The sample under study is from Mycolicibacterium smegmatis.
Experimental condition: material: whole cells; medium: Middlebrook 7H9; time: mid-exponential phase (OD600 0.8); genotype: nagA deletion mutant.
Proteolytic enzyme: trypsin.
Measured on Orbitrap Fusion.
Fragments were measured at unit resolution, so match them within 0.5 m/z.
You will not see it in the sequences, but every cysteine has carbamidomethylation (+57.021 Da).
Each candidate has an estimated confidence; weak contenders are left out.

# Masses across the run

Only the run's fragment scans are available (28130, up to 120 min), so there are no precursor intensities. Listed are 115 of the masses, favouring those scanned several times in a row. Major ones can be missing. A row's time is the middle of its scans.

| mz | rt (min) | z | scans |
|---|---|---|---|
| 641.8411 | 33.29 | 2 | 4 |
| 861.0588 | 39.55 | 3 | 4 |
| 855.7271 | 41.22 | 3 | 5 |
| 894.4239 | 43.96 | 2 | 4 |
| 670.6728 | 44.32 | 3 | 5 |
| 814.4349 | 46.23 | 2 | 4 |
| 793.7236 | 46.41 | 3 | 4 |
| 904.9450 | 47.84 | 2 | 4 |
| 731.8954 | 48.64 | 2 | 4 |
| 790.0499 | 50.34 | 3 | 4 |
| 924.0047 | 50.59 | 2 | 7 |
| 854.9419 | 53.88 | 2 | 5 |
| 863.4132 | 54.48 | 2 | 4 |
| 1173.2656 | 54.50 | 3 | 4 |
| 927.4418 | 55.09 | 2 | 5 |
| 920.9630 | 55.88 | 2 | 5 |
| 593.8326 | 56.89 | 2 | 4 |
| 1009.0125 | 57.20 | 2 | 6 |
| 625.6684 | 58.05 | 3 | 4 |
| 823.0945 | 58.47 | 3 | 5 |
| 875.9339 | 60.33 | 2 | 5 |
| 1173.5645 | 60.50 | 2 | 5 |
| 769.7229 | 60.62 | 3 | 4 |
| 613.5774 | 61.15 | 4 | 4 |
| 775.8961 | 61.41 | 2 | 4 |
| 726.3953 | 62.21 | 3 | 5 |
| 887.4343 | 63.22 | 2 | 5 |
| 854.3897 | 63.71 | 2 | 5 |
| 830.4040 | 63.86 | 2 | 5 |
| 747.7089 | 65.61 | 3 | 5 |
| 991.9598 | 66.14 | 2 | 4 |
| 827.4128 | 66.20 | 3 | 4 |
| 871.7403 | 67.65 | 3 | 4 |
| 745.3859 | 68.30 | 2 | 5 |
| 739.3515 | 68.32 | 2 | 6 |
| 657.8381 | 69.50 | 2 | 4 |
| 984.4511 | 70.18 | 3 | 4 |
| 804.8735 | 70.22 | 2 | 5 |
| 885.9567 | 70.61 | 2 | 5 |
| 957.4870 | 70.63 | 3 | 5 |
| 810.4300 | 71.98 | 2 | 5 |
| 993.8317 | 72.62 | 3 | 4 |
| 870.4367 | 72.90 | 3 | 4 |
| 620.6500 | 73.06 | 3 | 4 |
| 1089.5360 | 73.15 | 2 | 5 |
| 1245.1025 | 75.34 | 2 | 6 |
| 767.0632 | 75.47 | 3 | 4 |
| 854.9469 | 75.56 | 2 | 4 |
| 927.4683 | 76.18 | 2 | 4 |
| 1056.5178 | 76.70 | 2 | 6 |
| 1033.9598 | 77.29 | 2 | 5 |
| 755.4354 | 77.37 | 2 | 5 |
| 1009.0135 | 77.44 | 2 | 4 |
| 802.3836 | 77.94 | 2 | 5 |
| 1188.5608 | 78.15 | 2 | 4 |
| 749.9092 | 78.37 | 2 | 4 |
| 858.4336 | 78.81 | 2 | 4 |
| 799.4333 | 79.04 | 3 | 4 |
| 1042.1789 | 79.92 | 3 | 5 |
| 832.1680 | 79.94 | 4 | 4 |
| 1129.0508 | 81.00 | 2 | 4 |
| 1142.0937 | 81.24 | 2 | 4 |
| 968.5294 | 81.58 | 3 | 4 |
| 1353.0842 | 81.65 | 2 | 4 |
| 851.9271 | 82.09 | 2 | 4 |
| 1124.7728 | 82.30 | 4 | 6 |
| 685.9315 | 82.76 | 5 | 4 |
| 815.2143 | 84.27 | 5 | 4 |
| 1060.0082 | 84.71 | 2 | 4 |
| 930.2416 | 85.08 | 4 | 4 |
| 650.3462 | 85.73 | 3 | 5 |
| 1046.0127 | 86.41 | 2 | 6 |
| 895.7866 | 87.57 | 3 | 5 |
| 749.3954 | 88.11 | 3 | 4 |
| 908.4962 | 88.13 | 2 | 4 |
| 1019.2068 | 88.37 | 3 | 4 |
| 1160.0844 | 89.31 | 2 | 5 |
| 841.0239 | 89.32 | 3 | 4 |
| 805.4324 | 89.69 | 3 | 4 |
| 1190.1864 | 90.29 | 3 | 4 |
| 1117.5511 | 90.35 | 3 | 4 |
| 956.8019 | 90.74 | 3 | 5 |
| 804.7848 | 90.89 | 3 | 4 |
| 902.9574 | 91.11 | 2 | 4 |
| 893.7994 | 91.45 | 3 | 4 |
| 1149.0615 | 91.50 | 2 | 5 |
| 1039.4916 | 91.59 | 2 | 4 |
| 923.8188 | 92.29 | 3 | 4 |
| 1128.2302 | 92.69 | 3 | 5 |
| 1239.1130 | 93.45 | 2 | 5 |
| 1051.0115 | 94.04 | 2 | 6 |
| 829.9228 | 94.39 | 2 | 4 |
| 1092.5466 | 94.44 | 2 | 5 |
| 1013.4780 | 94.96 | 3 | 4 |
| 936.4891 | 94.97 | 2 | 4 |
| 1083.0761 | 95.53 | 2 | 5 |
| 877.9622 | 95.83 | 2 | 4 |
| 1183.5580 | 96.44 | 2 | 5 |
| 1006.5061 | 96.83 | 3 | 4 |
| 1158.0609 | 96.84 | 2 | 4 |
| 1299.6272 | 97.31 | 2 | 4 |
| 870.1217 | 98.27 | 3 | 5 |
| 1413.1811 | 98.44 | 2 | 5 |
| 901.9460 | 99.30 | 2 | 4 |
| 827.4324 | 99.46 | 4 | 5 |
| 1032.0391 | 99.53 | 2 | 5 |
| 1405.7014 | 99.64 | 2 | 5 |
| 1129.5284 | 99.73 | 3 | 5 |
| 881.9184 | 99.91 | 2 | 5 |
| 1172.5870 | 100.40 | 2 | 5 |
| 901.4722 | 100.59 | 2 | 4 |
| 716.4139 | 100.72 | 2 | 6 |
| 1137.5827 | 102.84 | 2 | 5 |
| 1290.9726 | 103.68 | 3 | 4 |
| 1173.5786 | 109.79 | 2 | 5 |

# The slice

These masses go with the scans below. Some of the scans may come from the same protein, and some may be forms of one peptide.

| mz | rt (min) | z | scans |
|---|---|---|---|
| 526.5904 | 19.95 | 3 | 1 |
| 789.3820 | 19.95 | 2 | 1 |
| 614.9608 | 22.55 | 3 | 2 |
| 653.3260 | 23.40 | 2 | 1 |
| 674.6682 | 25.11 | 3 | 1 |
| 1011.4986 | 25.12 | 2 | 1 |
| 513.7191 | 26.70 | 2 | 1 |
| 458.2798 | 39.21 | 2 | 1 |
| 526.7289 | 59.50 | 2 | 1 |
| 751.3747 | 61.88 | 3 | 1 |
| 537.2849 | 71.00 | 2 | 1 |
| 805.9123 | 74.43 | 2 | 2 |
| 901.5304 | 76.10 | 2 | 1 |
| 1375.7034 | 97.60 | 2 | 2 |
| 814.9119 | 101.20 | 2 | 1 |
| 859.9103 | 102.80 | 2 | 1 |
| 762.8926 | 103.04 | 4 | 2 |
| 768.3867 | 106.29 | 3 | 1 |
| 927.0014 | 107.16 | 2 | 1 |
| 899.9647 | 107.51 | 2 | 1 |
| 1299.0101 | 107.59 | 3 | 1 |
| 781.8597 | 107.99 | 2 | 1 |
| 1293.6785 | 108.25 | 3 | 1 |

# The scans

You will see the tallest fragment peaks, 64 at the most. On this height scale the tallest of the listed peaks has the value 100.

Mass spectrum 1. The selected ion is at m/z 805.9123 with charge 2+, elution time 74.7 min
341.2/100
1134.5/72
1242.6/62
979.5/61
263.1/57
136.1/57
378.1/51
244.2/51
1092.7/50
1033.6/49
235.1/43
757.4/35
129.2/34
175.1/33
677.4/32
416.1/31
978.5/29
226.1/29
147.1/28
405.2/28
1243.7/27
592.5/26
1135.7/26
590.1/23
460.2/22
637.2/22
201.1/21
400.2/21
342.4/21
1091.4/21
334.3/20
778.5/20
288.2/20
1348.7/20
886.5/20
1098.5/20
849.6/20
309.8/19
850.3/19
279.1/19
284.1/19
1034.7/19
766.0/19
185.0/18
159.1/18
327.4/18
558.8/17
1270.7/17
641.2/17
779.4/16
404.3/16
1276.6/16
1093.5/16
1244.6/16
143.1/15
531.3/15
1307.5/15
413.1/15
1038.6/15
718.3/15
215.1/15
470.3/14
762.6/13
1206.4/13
Annotation: 175.1 (y1 +R); 288.2 (y2 +L); 416.1 (y4 +AG); 757.4 (y7 +NVQ); 886.5 (y8 +E); 1033.6 (y9 +F); 1134.5 (y10 +T); 1348.7 (y12 +DV); 263.1 (b2 +VY); 378.1 (b3 +D); 235.1 (a2); 136.1 (immonium Y); 1034.7 (y9 isotope); 1135.7 (y10 isotope)
Candidates:
#1 VYDVTFENVQAGLR, probability 0.99
Source protein: Glutamine-dependent NAD(+) synthetase (nadE, I7GDU2)

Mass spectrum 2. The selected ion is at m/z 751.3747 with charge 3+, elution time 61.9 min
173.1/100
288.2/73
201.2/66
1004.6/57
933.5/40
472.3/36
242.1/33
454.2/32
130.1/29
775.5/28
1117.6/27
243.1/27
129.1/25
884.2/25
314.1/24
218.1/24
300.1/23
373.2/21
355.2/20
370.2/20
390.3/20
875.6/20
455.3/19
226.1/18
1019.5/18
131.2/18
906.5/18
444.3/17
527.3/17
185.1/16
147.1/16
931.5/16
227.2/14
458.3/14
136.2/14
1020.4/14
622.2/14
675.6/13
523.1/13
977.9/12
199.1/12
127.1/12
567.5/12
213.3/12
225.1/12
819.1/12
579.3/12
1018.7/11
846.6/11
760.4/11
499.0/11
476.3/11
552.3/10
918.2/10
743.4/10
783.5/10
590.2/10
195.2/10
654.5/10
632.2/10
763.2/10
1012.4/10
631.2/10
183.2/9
Annotation: 147.1 (y1 +K); 218.1 (y2 +A); 390.3 (y4 +GD); 523.1 (y14^3); 884.2 (y16^2 +SL); 201.2 (b2 +TV); 300.1 (b3 +V); 129.1 (y1-H2O); 130.1 (y1-NH3); 373.2 (y4-NH3); 444.3 (y5-NH3); 173.1 (a2)
Candidates:
#1 TVVWSLVGDRPEHEWAGDAK, probability 0.90
Source protein: Macrolide-transport ATP-binding protein abc transporter (MSMEG_3768, A0QYS4)

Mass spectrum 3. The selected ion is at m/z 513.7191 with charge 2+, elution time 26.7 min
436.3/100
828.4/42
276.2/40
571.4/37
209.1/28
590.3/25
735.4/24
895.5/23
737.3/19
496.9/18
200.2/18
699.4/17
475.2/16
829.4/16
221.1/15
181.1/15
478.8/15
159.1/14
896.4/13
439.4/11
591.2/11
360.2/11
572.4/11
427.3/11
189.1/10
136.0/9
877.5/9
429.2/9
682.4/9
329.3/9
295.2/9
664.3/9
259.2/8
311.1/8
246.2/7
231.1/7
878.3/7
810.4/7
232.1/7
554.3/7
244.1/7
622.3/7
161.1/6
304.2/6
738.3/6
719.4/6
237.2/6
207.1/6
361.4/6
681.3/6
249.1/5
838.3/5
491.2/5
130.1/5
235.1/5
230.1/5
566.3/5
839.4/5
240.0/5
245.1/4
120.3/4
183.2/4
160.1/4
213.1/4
Annotation: 246.2 (y2 +AR); 360.2 (y3 +N); 475.2 (y4 +D); 590.3 (y5 +D); 737.3 (y6 +F); 838.3 (y7 +T); 895.5 (y8 +G); 189.1 (b2 +MG); 719.4 (y6-H2O); 439.4 (y8-H2O^2); 161.1 (a2); 591.2 (y5 isotope); 738.3 (y6 isotope); 896.4 (y8 isotope)
Candidates:
#1 MGTFDDNAR, probability 0.99
Source protein: Glutamine-dependent NAD(+) synthetase (nadE, I7GDU2)

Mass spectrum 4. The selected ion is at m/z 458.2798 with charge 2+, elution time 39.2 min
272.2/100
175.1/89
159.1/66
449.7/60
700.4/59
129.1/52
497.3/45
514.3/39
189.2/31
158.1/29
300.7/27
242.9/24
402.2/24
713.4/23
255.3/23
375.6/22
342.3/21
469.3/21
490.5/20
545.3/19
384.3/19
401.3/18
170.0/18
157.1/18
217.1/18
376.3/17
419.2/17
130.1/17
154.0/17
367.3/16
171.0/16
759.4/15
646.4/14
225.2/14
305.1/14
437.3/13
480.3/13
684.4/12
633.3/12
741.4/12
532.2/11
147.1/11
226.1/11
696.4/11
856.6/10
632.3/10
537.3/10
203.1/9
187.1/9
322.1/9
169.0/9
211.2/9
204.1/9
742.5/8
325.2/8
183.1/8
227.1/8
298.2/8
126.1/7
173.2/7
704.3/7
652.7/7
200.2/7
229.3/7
Annotation: 175.1 (y1 +R); 322.1 (y2 +F); 419.2 (y3 +P); 532.2 (y4 +L); 646.4 (y5 +N); 759.4 (y6 +L); 384.3 (b3 +RLN); 497.3 (b4 +L); 741.4 (b6 +PF); 157.1 (y1-H2O); 158.1 (y1-NH3); 305.1 (y2-NH3); 401.3 (y3-H2O); 402.2 (y3-NH3); 367.3 (b3-NH3); 480.3 (b4-NH3); 129.1 (a1); 449.7 (precursor-H2O^2)
Candidates:
#1 RLNLPFR, probability 0.99
Source protein: CTP synthase (pyrG, A0QYQ7)

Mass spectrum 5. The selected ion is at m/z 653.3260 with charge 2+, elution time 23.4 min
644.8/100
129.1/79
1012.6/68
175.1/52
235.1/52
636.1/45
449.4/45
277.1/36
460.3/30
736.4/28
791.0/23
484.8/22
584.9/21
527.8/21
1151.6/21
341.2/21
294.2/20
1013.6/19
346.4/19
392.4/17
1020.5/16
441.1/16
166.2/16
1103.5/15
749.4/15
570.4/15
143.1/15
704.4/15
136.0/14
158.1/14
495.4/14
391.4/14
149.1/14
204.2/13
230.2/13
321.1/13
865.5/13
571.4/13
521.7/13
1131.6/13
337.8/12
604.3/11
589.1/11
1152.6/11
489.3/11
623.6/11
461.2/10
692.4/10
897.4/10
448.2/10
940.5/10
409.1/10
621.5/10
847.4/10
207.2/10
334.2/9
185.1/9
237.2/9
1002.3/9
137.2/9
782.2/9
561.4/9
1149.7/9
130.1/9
Annotation: 175.1 (y1 +R); 409.1 (y3 +AY); 736.4 (y6 +VNN); 865.5 (y7 +E); 1012.6 (y8 +F); 584.9 (y9^2 +R); 294.2 (b2 +HR); 441.1 (b3 +F); 570.4 (b4 +E); 897.4 (b7 +VNN); 449.4 (b7^2); 1131.6 (b9 +AY); 158.1 (y1-NH3); 321.1 (y2-NH3); 847.4 (y7-H2O); 1151.6 (y9-NH3); 277.1 (b2-NH3); 136.0 (immonium Y); 1013.6 (y8 isotope); 1152.6 (y9-NH3 isotope)
Candidates:
#1 HRFEVNNAYR, probability 0.99
Source protein: CTP synthase (pyrG, A0QYQ7)

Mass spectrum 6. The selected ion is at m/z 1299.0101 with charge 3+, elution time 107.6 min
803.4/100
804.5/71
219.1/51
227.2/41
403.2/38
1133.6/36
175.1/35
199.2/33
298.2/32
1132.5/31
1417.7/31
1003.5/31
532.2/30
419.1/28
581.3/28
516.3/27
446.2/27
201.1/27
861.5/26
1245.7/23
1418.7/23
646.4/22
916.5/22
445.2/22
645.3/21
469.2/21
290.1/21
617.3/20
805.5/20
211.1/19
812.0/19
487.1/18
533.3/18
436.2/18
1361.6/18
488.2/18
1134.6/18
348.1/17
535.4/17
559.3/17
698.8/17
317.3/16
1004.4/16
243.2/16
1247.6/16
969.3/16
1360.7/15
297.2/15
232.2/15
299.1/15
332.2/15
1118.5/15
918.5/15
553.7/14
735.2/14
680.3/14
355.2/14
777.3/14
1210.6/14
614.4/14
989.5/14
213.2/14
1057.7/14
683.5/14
Annotation: 175.1 (y1 +R); 317.3 (y3 +AA); 446.2 (y4 +E); 559.3 (y5 +L); 803.4 (y7 +PF); 916.5 (y8 +L); 1003.5 (y9 +S); 1132.5 (y10 +E); 1245.7 (y11 +I); 1360.7 (y12 +D); 1417.7 (y13 +G); 227.2 (b2 +IL); 298.2 (b3 +A); 445.2 (b4 +M[+15.9949]); 516.3 (b5 +A); 645.3 (b6 +E); 812.0 (b16^2); 861.5 (b17^2 +V); 918.5 (b18^2 +I); 199.2 (a2); 617.3 (a6); 1004.4 (y9 isotope); 1418.7 (y13 isotope)
Candidates:
#1 ILAM[+15.9949]AEPDAAGVRPDVVITEVGGTVGDIESLPFLEAAR, probability 0.99
Source protein: CTP synthase (pyrG, A0QYQ7)

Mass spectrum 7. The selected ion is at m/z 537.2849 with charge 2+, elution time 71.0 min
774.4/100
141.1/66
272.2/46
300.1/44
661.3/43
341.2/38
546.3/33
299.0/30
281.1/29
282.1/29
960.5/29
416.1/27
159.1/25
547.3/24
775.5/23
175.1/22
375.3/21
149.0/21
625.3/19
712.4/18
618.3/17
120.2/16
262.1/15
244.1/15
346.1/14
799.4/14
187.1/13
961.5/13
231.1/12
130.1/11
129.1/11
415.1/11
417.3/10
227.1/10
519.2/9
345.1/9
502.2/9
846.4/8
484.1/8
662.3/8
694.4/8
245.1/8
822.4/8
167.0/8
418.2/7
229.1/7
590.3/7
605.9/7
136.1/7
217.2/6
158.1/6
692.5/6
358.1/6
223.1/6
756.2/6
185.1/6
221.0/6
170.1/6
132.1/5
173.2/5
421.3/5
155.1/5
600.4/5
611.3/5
Annotation: 175.1 (y1 +R); 417.3 (y3 +IE); 546.3 (y4 +E); 661.3 (y5 +D); 774.4 (y6 +L); 960.5 (y7 +W); 300.1 (b2 +IW); 158.1 (y1-NH3); 272.2 (a2); 159.1 (immonium W); 662.3 (y5 isotope); 775.5 (y6 isotope); 961.5 (y7 isotope)
Candidates:
#1 IWLDEIER, probability 0.99
Source protein: Glutamine-dependent NAD(+) synthetase (nadE, I7GDU2)

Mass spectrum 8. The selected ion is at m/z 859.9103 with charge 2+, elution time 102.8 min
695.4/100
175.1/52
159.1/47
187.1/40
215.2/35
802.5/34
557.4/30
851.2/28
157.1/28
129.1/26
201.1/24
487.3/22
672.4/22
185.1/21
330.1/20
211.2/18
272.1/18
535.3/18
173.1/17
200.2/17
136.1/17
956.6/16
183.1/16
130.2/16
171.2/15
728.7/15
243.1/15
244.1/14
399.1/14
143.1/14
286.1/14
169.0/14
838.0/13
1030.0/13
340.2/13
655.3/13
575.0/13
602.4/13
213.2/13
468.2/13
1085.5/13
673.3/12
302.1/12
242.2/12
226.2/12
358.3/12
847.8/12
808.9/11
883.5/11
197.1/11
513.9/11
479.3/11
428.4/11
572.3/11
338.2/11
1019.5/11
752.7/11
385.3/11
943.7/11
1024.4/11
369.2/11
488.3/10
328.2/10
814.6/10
Annotation: 175.1 (y1 +R); 557.4 (y4 +LLR); 672.4 (y5 +D); 487.3 (y7^2 +WD); 602.4 (y9^2 +TE); 695.4 (y10^2 +W); 802.5 (y12^2 +VD); 215.2 (b2 +DV); 330.1 (b3 +D); 157.1 (y1-H2O); 655.3 (y5-NH3); 1085.5 (y8-NH3); 197.1 (b2-H2O); 187.1 (a2); 302.1 (a3); 159.1 (immonium W); 673.3 (y5 isotope)
Candidates:
#1 DVDWTEWDDLLRR, probability 0.99
Source protein: CTP synthase (pyrG, A0QYQ7)

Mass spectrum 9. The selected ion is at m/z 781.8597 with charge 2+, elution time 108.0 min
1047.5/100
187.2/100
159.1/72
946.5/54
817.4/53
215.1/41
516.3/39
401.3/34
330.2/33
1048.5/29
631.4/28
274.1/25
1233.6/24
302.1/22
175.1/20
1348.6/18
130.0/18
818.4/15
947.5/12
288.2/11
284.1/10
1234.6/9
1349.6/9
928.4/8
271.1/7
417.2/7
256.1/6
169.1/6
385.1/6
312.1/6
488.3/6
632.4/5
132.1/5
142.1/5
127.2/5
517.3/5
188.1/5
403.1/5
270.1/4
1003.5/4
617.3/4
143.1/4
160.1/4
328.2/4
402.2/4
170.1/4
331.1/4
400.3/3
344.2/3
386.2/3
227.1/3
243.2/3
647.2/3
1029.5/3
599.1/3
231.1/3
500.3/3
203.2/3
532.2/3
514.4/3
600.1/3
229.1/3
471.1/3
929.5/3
Against scan 8, the neutral mass is about 156.10 Da lighter. The peaks in common include scan 8's b2, b3 and y1. Shifted by that mass: that scan's y4 to 401.3 (y3 here), y5 to 516.3 (y4 here).
Annotation: 175.1 (y1 +R); 288.2 (y2 +L); 401.3 (y3 +L); 516.3 (y4 +D); 631.4 (y5 +D); 817.4 (y6 +W); 946.5 (y7 +E); 1047.5 (y8 +T); 1233.6 (y9 +W); 1348.6 (y10 +D); 215.1 (b2 +DV); 330.2 (b3 +D); 617.3 (b5 +WT); 271.1 (y2-NH3); 928.4 (y7-H2O); 312.1 (b3-H2O); 187.2 (a2); 302.1 (a3); 488.3 (a4); 159.1 (immonium W); 402.2 (y3 isotope); 517.3 (y4 isotope); 632.4 (y5 isotope); 818.4 (y6 isotope); 947.5 (y7 isotope); 1048.5 (y8 isotope); 1234.6 (y9 isotope); 1349.6 (y10 isotope)
Candidates:
#1 DVDWTEWDDLLR, probability 0.99
Source protein: CTP synthase (pyrG, A0QYQ7)

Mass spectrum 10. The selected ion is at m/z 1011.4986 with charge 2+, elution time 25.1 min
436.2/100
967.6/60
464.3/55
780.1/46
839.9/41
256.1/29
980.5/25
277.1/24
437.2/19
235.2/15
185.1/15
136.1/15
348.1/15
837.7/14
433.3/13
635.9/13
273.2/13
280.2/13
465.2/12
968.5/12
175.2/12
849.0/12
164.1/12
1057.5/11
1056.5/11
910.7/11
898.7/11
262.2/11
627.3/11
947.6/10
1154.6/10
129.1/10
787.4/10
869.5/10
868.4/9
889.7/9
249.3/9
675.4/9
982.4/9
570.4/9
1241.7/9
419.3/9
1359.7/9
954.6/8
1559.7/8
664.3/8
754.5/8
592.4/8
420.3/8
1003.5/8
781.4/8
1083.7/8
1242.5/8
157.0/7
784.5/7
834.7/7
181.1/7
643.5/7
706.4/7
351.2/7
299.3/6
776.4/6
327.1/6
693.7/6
Annotation: 175.2 (y1 +R); 433.3 (y4 +SGN); 570.4 (y5 +H); 627.3 (y6 +G); 982.4 (y9 +NLQ); 1083.7 (y10 +T); 1241.7 (y12 +SA); 780.1 (y15^2 +PGY); 185.1 (b2 +AL); 256.1 (b3 +A); 327.1 (b4 +A); 464.3 (b5 +H); 910.7 (y18-H2O^2); 299.3 (a4); 436.2 (a5); 868.4 (y8 or b9); 1154.6 (y11 or b12); 136.1 (immonium Y); 465.2 (b5 isotope); 1242.5 (y12 isotope)
Candidates:
#1 ALAAHPGYSATNLQGHSGNR, probability 0.99
Source protein: Retinol dehydrogenase 13 (MSMEG_5430, A0R3D1)

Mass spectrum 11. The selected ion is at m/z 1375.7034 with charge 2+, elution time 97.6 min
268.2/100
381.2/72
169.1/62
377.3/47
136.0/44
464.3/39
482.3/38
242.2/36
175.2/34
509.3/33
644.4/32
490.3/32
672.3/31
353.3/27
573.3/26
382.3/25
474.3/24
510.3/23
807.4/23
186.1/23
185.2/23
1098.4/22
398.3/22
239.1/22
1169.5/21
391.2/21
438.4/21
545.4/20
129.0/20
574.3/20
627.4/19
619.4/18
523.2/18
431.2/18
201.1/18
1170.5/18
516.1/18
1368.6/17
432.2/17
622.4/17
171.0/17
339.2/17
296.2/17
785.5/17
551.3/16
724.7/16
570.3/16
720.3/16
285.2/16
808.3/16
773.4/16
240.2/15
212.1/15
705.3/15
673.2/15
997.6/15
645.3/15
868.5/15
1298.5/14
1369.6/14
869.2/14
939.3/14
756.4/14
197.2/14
Annotation: 175.2 (y1 +R); 391.2 (y3 +SE); 490.3 (y4 +V); 619.4 (y5 +E); 720.3 (y6 +T); 807.4 (y7 +S); 1098.4 (y9 +YQ); 1169.5 (y10 +A); 1368.6 (y12 +AQ); 171.0 (b2 +LG); 242.2 (b3 +A); 573.3 (b6 +YPA); 672.3 (b7 +V); 785.5 (b8 +L); 868.5 (b9-H2O); 377.3 (a4); 474.3 (a5); 644.4 (a7); 136.0 (immonium Y); 673.2 (b7 isotope); 1170.5 (y10 isotope); 1369.6 (y12 isotope)
Candidates:
#1 LGAYPAVLTPNSVVAQAYQSTEVSER, probability 0.99
Source protein: CTP synthase (pyrG, A0QYQ7)

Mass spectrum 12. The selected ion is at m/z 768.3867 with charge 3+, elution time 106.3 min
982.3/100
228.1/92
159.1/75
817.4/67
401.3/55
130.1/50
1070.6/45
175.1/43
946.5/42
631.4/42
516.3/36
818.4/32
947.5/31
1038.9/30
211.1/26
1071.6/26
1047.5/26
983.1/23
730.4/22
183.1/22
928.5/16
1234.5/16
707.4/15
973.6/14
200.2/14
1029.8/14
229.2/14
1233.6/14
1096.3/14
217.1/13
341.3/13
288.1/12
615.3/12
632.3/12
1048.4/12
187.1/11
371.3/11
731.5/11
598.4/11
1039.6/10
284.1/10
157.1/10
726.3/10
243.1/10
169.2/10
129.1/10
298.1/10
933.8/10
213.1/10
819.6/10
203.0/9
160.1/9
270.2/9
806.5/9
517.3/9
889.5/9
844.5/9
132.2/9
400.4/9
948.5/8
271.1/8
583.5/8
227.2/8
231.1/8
Compared with scan 9, this peptide measures about 740.43 Da heavier. The peaks in common include scan 9's y2, y3, y4, y5, y6, y7, y8 and y9. Moved by the same mass: scan 9's b3 to 1070.6 (b9 here).
Annotation: 175.1 (y1 +R); 288.1 (y2 +L); 401.3 (y3 +L); 516.3 (y4 +D); 631.4 (y5 +D); 817.4 (y6 +W); 946.5 (y7 +E); 1047.5 (y8 +T); 1233.6 (y9 +W); 982.3 (y15^2); 1038.9 (y16^2 +L); 228.1 (b2 +LN); 341.3 (b3 +L); 371.3 (b6^2 +PFR); 1070.6 (b9 +DVD); 157.1 (y1-H2O); 270.2 (y2-H2O); 928.5 (y7-H2O); 200.2 (a2); 159.1 (immonium W); 517.3 (y4 isotope); 632.3 (y5 isotope); 818.4 (y6 isotope); 947.5 (y7 isotope); 1048.4 (y8 isotope); 1071.6 (b9 isotope)
Candidates:
#1 LNLPFRDVDWTEWDDLLR, probability 0.99
Source protein: CTP synthase (pyrG, A0QYQ7)

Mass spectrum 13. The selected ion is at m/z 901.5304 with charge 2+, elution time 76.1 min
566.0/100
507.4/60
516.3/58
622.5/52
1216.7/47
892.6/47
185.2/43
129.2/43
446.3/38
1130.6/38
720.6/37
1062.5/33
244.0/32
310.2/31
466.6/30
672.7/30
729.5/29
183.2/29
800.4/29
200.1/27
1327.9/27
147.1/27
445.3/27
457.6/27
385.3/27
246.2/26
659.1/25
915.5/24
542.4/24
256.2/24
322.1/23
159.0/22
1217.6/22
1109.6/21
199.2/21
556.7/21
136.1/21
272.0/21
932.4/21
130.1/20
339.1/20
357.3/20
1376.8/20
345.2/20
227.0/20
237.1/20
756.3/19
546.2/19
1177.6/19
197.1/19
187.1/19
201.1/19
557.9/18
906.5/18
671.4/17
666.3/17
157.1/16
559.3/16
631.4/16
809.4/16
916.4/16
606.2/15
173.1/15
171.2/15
Annotation: 147.1 (y1 +K); 246.2 (y2 +V); 345.2 (y3 +V); 446.3 (y4 +T); 559.3 (y5 +L); 672.7 (y6 +L); 1327.9 (y13); 546.2 (b5); 659.1 (b6 +L); 932.4 (b9 +ADS); 516.3 (b10^2 +V); 1130.6 (b11 +V); 566.0 (b11^2); 622.5 (b12^2 +L); 729.5 (b14^2 +LT); 129.2 (y1-H2O); 542.4 (y5-NH3); 197.1 (a2); 310.2 (a3); 631.4 (a6); 892.6 (precursor-H2O^2)
Candidates:
#1 HSLHALADSVVLLTVVK, probability 0.99
Source protein: Cupin domain protein (MSMEG_5707, A0R452)

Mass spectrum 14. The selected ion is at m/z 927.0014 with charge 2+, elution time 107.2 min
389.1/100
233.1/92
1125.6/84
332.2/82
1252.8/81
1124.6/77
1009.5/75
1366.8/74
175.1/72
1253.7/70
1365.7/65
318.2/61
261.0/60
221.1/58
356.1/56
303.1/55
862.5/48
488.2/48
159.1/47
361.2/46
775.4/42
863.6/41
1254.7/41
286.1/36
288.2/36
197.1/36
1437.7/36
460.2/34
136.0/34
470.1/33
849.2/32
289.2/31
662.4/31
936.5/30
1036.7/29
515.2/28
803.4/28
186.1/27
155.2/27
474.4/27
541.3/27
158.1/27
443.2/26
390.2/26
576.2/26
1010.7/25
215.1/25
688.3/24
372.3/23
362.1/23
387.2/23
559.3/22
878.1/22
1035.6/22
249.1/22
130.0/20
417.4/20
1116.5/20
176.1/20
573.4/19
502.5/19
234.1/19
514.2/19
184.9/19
Annotation: 175.1 (y1 +R); 288.2 (y2 +L); 387.2 (y3 +V); 515.2 (y4 +Q); 662.4 (y5 +F); 775.4 (y6 +L); 862.5 (y7 +S); 1009.5 (y8 +F); 1124.6 (y9 +D); 1252.8 (y10 +Q); 1365.7 (y11 +L); 849.2 (y14^2 +PYA); 488.2 (b5); 158.1 (y1-NH3); 470.1 (b5-H2O); 460.2 (a5); 573.4 (a6); 136.0 (immonium Y); 1010.7 (y8 isotope); 1253.7 (y10 isotope)
Candidates:
#1 VGPYALQDFSLFQVLR, probability 0.99
Source protein: Glutamine-dependent NAD(+) synthetase (nadE, I7GDU2)

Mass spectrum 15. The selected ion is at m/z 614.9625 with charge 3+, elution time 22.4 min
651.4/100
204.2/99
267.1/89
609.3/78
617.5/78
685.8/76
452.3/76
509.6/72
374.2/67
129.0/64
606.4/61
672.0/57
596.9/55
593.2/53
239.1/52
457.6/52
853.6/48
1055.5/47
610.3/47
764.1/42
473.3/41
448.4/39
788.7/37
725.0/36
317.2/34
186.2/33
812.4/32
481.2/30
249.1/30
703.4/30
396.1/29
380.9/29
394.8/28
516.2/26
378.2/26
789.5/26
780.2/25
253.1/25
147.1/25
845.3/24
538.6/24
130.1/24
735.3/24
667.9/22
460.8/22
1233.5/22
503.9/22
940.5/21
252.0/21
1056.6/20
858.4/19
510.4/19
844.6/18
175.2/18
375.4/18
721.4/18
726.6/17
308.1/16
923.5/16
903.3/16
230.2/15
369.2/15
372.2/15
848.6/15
Annotation: 147.1 (y1 +K); 204.2 (y2 +G); 317.2 (y3 +L); 374.2 (y4 +G); 473.3 (y5 +V); 812.4 (y8 +SDH); 940.5 (y9 +Q); 1055.5 (y10 +D); 596.9 (y11^2 +H); 667.9 (y13^2 +AA); 788.7 (y15^2 +EL); 853.6 (y16^2 +E); 267.1 (b2 +HE); 396.1 (b3 +E); 651.4 (b6 +LAA); 394.8 (b7^2 +H); 903.3 (b8 +D); 452.3 (b8^2); 516.2 (b9^2 +Q); 1233.5 (b11 +SD); 617.5 (b11^2); 685.8 (b12^2 +H); 457.6 (b12^3); 735.3 (b13^2 +V); 764.1 (b14^2 +G); 186.2 (y2-H2O); 923.5 (y9-NH3); 844.6 (y16-H2O^2); 249.1 (b2-H2O); 378.2 (b3-H2O); 726.6 (b13-H2O^2); 239.1 (a2); 609.3 (precursor-H2O^3); 375.4 (y4 isotope); 1056.6 (y10 isotope)
Candidates:
#1 HEELAAHDQSDHVGLGK, probability 0.99
Source protein: Macrolide-transport ATP-binding protein abc transporter (MSMEG_3768, A0QYS4)

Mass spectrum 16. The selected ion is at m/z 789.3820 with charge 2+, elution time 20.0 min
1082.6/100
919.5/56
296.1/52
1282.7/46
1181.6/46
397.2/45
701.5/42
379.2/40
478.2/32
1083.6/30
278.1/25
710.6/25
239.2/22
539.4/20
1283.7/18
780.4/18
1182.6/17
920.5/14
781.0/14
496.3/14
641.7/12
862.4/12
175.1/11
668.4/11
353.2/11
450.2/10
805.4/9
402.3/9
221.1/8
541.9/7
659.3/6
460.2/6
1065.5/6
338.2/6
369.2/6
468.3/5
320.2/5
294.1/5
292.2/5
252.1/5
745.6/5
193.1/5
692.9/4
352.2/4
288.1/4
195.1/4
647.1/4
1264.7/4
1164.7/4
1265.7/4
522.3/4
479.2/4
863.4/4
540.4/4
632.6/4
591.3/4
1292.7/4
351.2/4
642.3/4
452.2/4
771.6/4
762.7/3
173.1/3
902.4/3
Annotation: 175.1 (y1 +R); 288.1 (y2 +L); 402.3 (y3 +N); 539.4 (y4 +H); 668.4 (y5 +E); 805.4 (y6 +H); 862.4 (y7 +G); 919.5 (y8 +G); 1082.6 (y9 +Y); 541.9 (y9^2); 1181.6 (y10 +V); 591.3 (y10^2); 1282.7 (y11 +T); 641.7 (y11^2); 710.6 (y12^2 +H); 296.1 (b3 +SAH); 397.2 (b4 +T); 496.3 (b5 +V); 659.3 (b6 +Y); 522.3 (y4-NH3); 902.4 (y8-NH3); 1065.5 (y9-NH3); 1164.7 (y10-NH3); 1264.7 (y11-H2O); 701.5 (y12-H2O^2); 278.1 (b3-H2O); 379.2 (b4-H2O); 478.2 (b5-H2O); 369.2 (a4); 468.3 (a5); 780.4 (precursor-H2O^2); 540.4 (y4 isotope); 863.4 (y7 isotope); 920.5 (y8 isotope); 1083.6 (y9 isotope); 1182.6 (y10 isotope); 1283.7 (y11 isotope)
Candidates:
#1 SAHTVYGGHEHNLR, probability 0.99
Source protein: Cupin domain protein (MSMEG_5707, A0R452)

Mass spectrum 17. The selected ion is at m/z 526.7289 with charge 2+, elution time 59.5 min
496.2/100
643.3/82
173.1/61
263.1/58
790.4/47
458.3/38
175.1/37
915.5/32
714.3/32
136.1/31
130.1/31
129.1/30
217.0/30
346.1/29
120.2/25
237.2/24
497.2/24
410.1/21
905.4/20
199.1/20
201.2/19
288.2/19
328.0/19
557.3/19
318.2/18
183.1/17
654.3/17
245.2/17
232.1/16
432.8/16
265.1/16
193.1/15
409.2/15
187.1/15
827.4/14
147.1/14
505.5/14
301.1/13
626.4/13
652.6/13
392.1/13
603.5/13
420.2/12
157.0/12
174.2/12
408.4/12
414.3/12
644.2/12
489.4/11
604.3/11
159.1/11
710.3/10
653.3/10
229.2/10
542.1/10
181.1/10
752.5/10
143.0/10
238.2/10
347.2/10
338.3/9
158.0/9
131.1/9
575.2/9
Annotation: 175.1 (y1 +R); 338.3 (y2 +Y); 409.2 (y3 +A); 496.2 (y4 +S); 643.3 (y5 +F); 790.4 (y6 +F); 905.4 (y7 +D); 263.1 (b2 +M[+15.9949]D); 410.1 (b3 +F); 557.3 (b4 +F); 245.2 (b2-H2O); 392.1 (b3-H2O); 136.1 (immonium Y); 497.2 (y4 isotope)
Candidates:
#1 M[+15.9949]DFFSAYR, probability 0.99
Source protein: Glutamine-dependent NAD(+) synthetase (nadE, I7GDU2)

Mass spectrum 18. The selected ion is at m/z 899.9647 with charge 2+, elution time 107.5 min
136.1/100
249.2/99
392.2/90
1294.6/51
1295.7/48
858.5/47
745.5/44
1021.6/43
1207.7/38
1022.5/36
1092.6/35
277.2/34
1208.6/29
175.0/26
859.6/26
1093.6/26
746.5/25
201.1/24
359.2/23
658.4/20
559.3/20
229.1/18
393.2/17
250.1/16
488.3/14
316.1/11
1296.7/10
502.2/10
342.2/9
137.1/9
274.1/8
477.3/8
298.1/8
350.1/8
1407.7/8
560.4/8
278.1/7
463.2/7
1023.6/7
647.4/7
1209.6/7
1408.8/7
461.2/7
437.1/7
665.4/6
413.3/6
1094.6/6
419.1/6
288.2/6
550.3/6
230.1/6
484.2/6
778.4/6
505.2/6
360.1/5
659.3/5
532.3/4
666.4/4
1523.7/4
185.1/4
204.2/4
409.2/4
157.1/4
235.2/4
Annotation: 175.0 (y1 +R); 288.2 (y2 +L); 359.2 (y3 +A); 488.3 (y4 +E); 559.3 (y5 +A); 658.4 (y6 +V); 745.5 (y7 +S); 858.5 (y8 +L); 1021.6 (y9 +Y); 1092.6 (y10 +A); 1207.7 (y11 +D); 1294.6 (y12 +S); 1407.7 (y13 +L); 277.2 (b2 +YI); 392.2 (b3 +D); 505.2 (b4 +L); 778.4 (b7 +SDA); 157.1 (y1-H2O); 342.2 (y3-NH3); 502.2 (y9-H2O^2); 249.2 (a2); 477.3 (a4); 360.1 (y3 isotope); 393.2 (b3 isotope); 560.4 (y5 isotope); 659.3 (y6 isotope); 746.5 (y7 isotope); 859.6 (y8 isotope); 1093.6 (y10 isotope); 1208.6 (y11 isotope); 1295.7 (y12 isotope); 1408.8 (y13 isotope)
Candidates:
#1 YIDLSDAYLSVAEALR, probability 0.99
Source protein: CTP synthase (pyrG, A0QYQ7)

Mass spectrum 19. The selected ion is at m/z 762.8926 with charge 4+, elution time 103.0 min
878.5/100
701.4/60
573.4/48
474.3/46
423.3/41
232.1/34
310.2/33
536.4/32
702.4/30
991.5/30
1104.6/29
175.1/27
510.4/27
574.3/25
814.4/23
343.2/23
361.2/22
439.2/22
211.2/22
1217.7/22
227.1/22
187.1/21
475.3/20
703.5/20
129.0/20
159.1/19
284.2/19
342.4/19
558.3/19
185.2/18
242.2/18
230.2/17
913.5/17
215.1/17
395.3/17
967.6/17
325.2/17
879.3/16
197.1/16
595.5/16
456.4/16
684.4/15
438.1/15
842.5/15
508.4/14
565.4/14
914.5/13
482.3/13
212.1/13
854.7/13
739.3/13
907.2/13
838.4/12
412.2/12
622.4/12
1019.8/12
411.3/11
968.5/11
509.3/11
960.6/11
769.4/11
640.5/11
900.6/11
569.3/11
Annotation: 175.1 (y1 +R); 232.1 (y2 +G); 361.2 (y3 +E); 474.3 (y4 +I); 573.4 (y5 +V); 701.4 (y6 +Q); 814.4 (y7 +L); 558.3 (y10^2 +EAT); 230.2 (b2 +QT); 343.2 (b3 +L); 640.5 (b6 +IAL); 967.6 (b19^2); 215.1 (y2-NH3); 684.4 (y6-NH3); 325.2 (b3-H2O); 439.2 (b4-NH3); 622.4 (b6-H2O); 702.4 (y6 isotope)
Candidates:
#1 QTLIALVDGTGLDEHESPGEATLQVIEGR, probability 0.99
Source protein: Cupin domain protein (MSMEG_5707, A0R452)

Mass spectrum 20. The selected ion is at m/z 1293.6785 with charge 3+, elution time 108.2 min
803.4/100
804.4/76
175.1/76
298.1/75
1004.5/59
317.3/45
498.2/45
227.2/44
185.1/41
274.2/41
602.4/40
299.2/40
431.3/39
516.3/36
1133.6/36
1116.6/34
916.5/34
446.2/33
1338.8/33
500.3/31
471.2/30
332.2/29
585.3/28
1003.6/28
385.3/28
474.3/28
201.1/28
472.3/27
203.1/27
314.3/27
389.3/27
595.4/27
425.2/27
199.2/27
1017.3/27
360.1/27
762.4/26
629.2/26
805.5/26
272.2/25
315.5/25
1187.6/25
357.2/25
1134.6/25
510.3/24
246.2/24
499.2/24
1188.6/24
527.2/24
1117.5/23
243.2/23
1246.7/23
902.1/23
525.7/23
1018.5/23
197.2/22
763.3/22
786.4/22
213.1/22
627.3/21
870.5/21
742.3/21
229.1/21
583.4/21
Compared with scan 6, this peptide measures about 15.99 Da lighter. Shared peaks include scan 6's b2, b3, y1, y3, y4, y7, y8 and y9. Shifted by that mass: scan 6's b5 to 500.3, b6 to 629.2.
Annotation: 175.1 (y1 +R); 246.2 (y2 +A); 317.3 (y3 +A); 446.2 (y4 +E); 803.4 (y7 +PFL); 916.5 (y8 +L); 1003.6 (y9 +S); 227.2 (b2 +IL); 298.1 (b3 +A); 500.3 (b5 +MA); 629.2 (b6 +E); 229.1 (y2-NH3); 786.4 (y7-NH3); 199.2 (a2)
Candidates:
#1 ILAMAEPDAAGVRPDVVITEVGGTVGDIESLPFLEAAR, probability 0.90
Source protein: CTP synthase (pyrG, A0QYQ7)

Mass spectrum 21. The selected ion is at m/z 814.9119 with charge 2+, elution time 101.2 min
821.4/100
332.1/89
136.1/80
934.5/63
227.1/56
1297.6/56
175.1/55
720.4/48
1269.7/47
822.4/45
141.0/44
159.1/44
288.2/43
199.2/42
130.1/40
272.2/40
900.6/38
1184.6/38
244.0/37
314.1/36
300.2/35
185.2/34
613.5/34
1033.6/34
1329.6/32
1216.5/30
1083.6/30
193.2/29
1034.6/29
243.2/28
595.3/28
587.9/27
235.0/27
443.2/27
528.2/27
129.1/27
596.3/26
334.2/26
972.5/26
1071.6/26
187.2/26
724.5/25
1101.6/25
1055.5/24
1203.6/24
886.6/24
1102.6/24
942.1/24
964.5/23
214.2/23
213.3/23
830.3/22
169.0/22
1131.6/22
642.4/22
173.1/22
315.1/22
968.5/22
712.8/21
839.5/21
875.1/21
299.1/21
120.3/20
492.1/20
Relative to scan 7, the neutral mass is about 555.25 Da heavier. Recurring here: scan 7's b2. Moved by the same mass: that scan's y3 to 972.5 (y8 here), y4 to 1101.6 (y9 here), y5 to 1216.5 (y10 here), y6 to 1329.6 (y11 here).
Annotation: 235.0 (y2 +ES); 332.1 (y3 +P); 972.5 (y8); 1101.6 (y9 +E); 1216.5 (y10 +D); 1329.6 (y11 +L); 300.2 (b2 +IW); 528.2 (b4 +LD); 1055.5 (b8); 1184.6 (b9 +E); 1297.6 (b10 +I); 314.1 (y3-H2O); 1083.6 (y9-H2O); 272.2 (a2); 159.1 (immonium W)
Candidates:
#1 IWLDEIEREIPES, probability 0.99
Source protein: Glutamine-dependent NAD(+) synthetase (nadE, I7GDU2)

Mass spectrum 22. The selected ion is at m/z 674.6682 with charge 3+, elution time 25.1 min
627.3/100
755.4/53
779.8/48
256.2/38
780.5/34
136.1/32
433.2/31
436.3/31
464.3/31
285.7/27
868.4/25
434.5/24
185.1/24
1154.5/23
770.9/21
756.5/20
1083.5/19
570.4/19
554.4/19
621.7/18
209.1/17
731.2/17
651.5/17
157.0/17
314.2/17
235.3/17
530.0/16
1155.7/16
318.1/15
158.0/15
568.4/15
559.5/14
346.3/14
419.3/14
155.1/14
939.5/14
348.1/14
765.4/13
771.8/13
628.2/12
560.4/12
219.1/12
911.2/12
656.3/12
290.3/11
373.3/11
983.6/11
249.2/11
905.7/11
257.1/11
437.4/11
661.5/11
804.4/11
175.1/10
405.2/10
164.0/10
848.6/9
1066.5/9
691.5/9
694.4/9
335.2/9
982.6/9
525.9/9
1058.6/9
The same neutral mass as scan 10, at another charge and at about the same time. Recurring here: that scan's b5, y1, y4, y5, y6, y9, y10 and y15^2.
Annotation: 175.1 (y1 +R); 346.3 (y3 +GN); 433.2 (y4 +S); 570.4 (y5 +H); 285.7 (y5^2); 627.3 (y6 +G); 314.2 (y6^2); 755.4 (y7 +Q); 982.6 (y9 +NL); 1083.5 (y10 +T); 731.2 (y14^2); 779.8 (y15^2 +P); 848.6 (y16^2 +H); 185.1 (b2 +AL); 256.2 (b3 +A); 464.3 (b5 +AH); 939.5 (b10); 1066.5 (y10-NH3); 436.3 (a5); 157.0 (a2 or y1-H2O); 868.4 (y8 or b9); 1154.5 (y11 or b12); 136.1 (immonium Y); 628.2 (y6 isotope); 756.5 (y7 isotope)
Candidates:
#1 ALAAHPGYSATNLQGHSGNR, probability 0.99
Source protein: Retinol dehydrogenase 13 (MSMEG_5430, A0R3D1)

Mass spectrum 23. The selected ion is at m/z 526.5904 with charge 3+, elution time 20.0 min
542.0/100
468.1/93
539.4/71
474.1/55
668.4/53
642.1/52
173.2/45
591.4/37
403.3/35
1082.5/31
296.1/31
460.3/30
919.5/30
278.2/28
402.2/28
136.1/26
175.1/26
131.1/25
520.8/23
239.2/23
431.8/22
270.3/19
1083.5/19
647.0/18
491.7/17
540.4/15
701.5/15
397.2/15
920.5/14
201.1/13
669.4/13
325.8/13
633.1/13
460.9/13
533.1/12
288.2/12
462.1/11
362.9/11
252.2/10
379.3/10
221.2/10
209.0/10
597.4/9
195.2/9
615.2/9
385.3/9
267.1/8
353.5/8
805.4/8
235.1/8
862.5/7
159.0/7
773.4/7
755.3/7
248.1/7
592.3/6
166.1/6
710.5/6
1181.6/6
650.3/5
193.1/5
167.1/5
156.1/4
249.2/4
Same neutral mass as scan 16, in a different charge state and at about the same time. Shared peaks include scan 16's y7, y8, y9, y9^2, y10, y10^2, y11^2 and y12^2.
Annotation: 175.1 (y1 +R); 288.2 (y2 +L); 402.2 (y3 +N); 539.4 (y4 +H); 668.4 (y5 +E); 805.4 (y6 +H); 403.3 (y6^2); 862.5 (y7 +G); 431.8 (y7^2); 919.5 (y8 +G); 460.3 (y8^2); 1082.5 (y9 +Y); 542.0 (y9^2); 1181.6 (y10 +V); 591.4 (y10^2); 642.1 (y11^2 +T); 710.5 (y12^2 +H); 474.1 (y12^3); 159.0 (b2 +SA); 296.1 (b3 +H); 397.2 (b4 +T); 773.4 (b8); 385.3 (y3-NH3); 650.3 (y5-H2O); 701.5 (y12-H2O^2); 278.2 (b3-H2O); 379.3 (b4-H2O); 755.3 (b8-H2O); 131.1 (a2); 270.3 (y4^2 or y2-H2O); 136.1 (immonium Y); 540.4 (y4 isotope); 669.4 (y5 isotope); 920.5 (y8 isotope); 1083.5 (y9 isotope)
Candidates:
#1 SAHTVYGGHEHNLR, probability 0.99
Source protein: Cupin domain protein (MSMEG_5707, A0R452)

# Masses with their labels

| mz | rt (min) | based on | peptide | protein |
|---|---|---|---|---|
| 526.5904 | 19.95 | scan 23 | SAHTVYGGHEHNLR | Cupin domain protein (A0R452) |
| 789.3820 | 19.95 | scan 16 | SAHTVYGGHEHNLR | Cupin domain protein (A0R452) |
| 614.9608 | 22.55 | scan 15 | HEELAAHDQSDHVGLGK | Macrolide-transport ATP-binding protein abc transporter (A0QYS4) |
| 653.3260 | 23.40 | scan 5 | HRFEVNNAYR | pyrG |
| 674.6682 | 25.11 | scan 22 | ALAAHPGYSATNLQGHSGNR | Retinol dehydrogenase 13 (A0R3D1) |
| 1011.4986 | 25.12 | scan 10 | ALAAHPGYSATNLQGHSGNR | Retinol dehydrogenase 13 (A0R3D1) |
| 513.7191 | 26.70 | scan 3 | MGTFDDNAR | nadE |
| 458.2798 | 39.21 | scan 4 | RLNLPFR | pyrG |
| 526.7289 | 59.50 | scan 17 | M[+15.9949]DFFSAYR | nadE |
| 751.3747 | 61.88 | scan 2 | TVVWSLVGDRPEHEWAGDAK | Macrolide-transport ATP-binding protein abc transporter (A0QYS4) |
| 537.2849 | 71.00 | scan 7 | IWLDEIER | nadE |
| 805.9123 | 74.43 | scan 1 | VYDVTFENVQAGLR | nadE |
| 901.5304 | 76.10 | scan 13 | HSLHALADSVVLLTVVK | Cupin domain protein (A0R452) |
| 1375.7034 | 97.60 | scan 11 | LGAYPAVLTPNSVVAQAYQSTEVSER | pyrG |
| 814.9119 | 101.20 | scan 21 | IWLDEIEREIPES | nadE |
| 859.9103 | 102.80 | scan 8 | DVDWTEWDDLLRR | pyrG |
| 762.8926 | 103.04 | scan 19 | QTLIALVDGTGLDEHESPGEATLQVIEGR | Cupin domain protein (A0R452) |
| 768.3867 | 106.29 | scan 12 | LNLPFRDVDWTEWDDLLR | pyrG |
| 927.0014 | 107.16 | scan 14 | VGPYALQDFSLFQVLR | nadE |
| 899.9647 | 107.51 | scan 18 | YIDLSDAYLSVAEALR | pyrG |
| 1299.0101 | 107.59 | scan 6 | ILAM[+15.9949]AEPDAAGVRPDVVITEVGGTVGDIESLPFLEAAR | pyrG |
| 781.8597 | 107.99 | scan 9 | DVDWTEWDDLLR | pyrG |
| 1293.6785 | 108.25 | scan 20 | ILAMAEPDAAGVRPDVVITEVGGTVGDIESLPFLEAAR | pyrG |

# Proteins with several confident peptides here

- Scans 1, 3, 7, 14, 17 and 21: 6 peptides of Glutamine-dependent NAD(+) synthetase (nadE, I7GDU2). These scans cover residues 1-8, 286-294, 449-462, 562-577 and 668-680 of its 680 residues.
- Scans 2 and 15: 2 peptides of Macrolide-transport ATP-binding protein abc transporter (MSMEG_3768, A0QYS4). These scans cover residues 83-102 and 547-563 of its 590 residues.
- Scans 4, 5, 6, 8, 9, 11, 12, 18 and 20: 8 peptides of CTP synthase (pyrG, A0QYQ7). These scans cover residues 136-173, 278-297, 313-328, 451-476 and 479-488 of its 590 residues.
- Scans 13, 16, 19 and 23: 3 peptides of Cupin domain protein (MSMEG_5707, A0R452). These scans cover residues 28-70 and 95-111 of its 117 residues.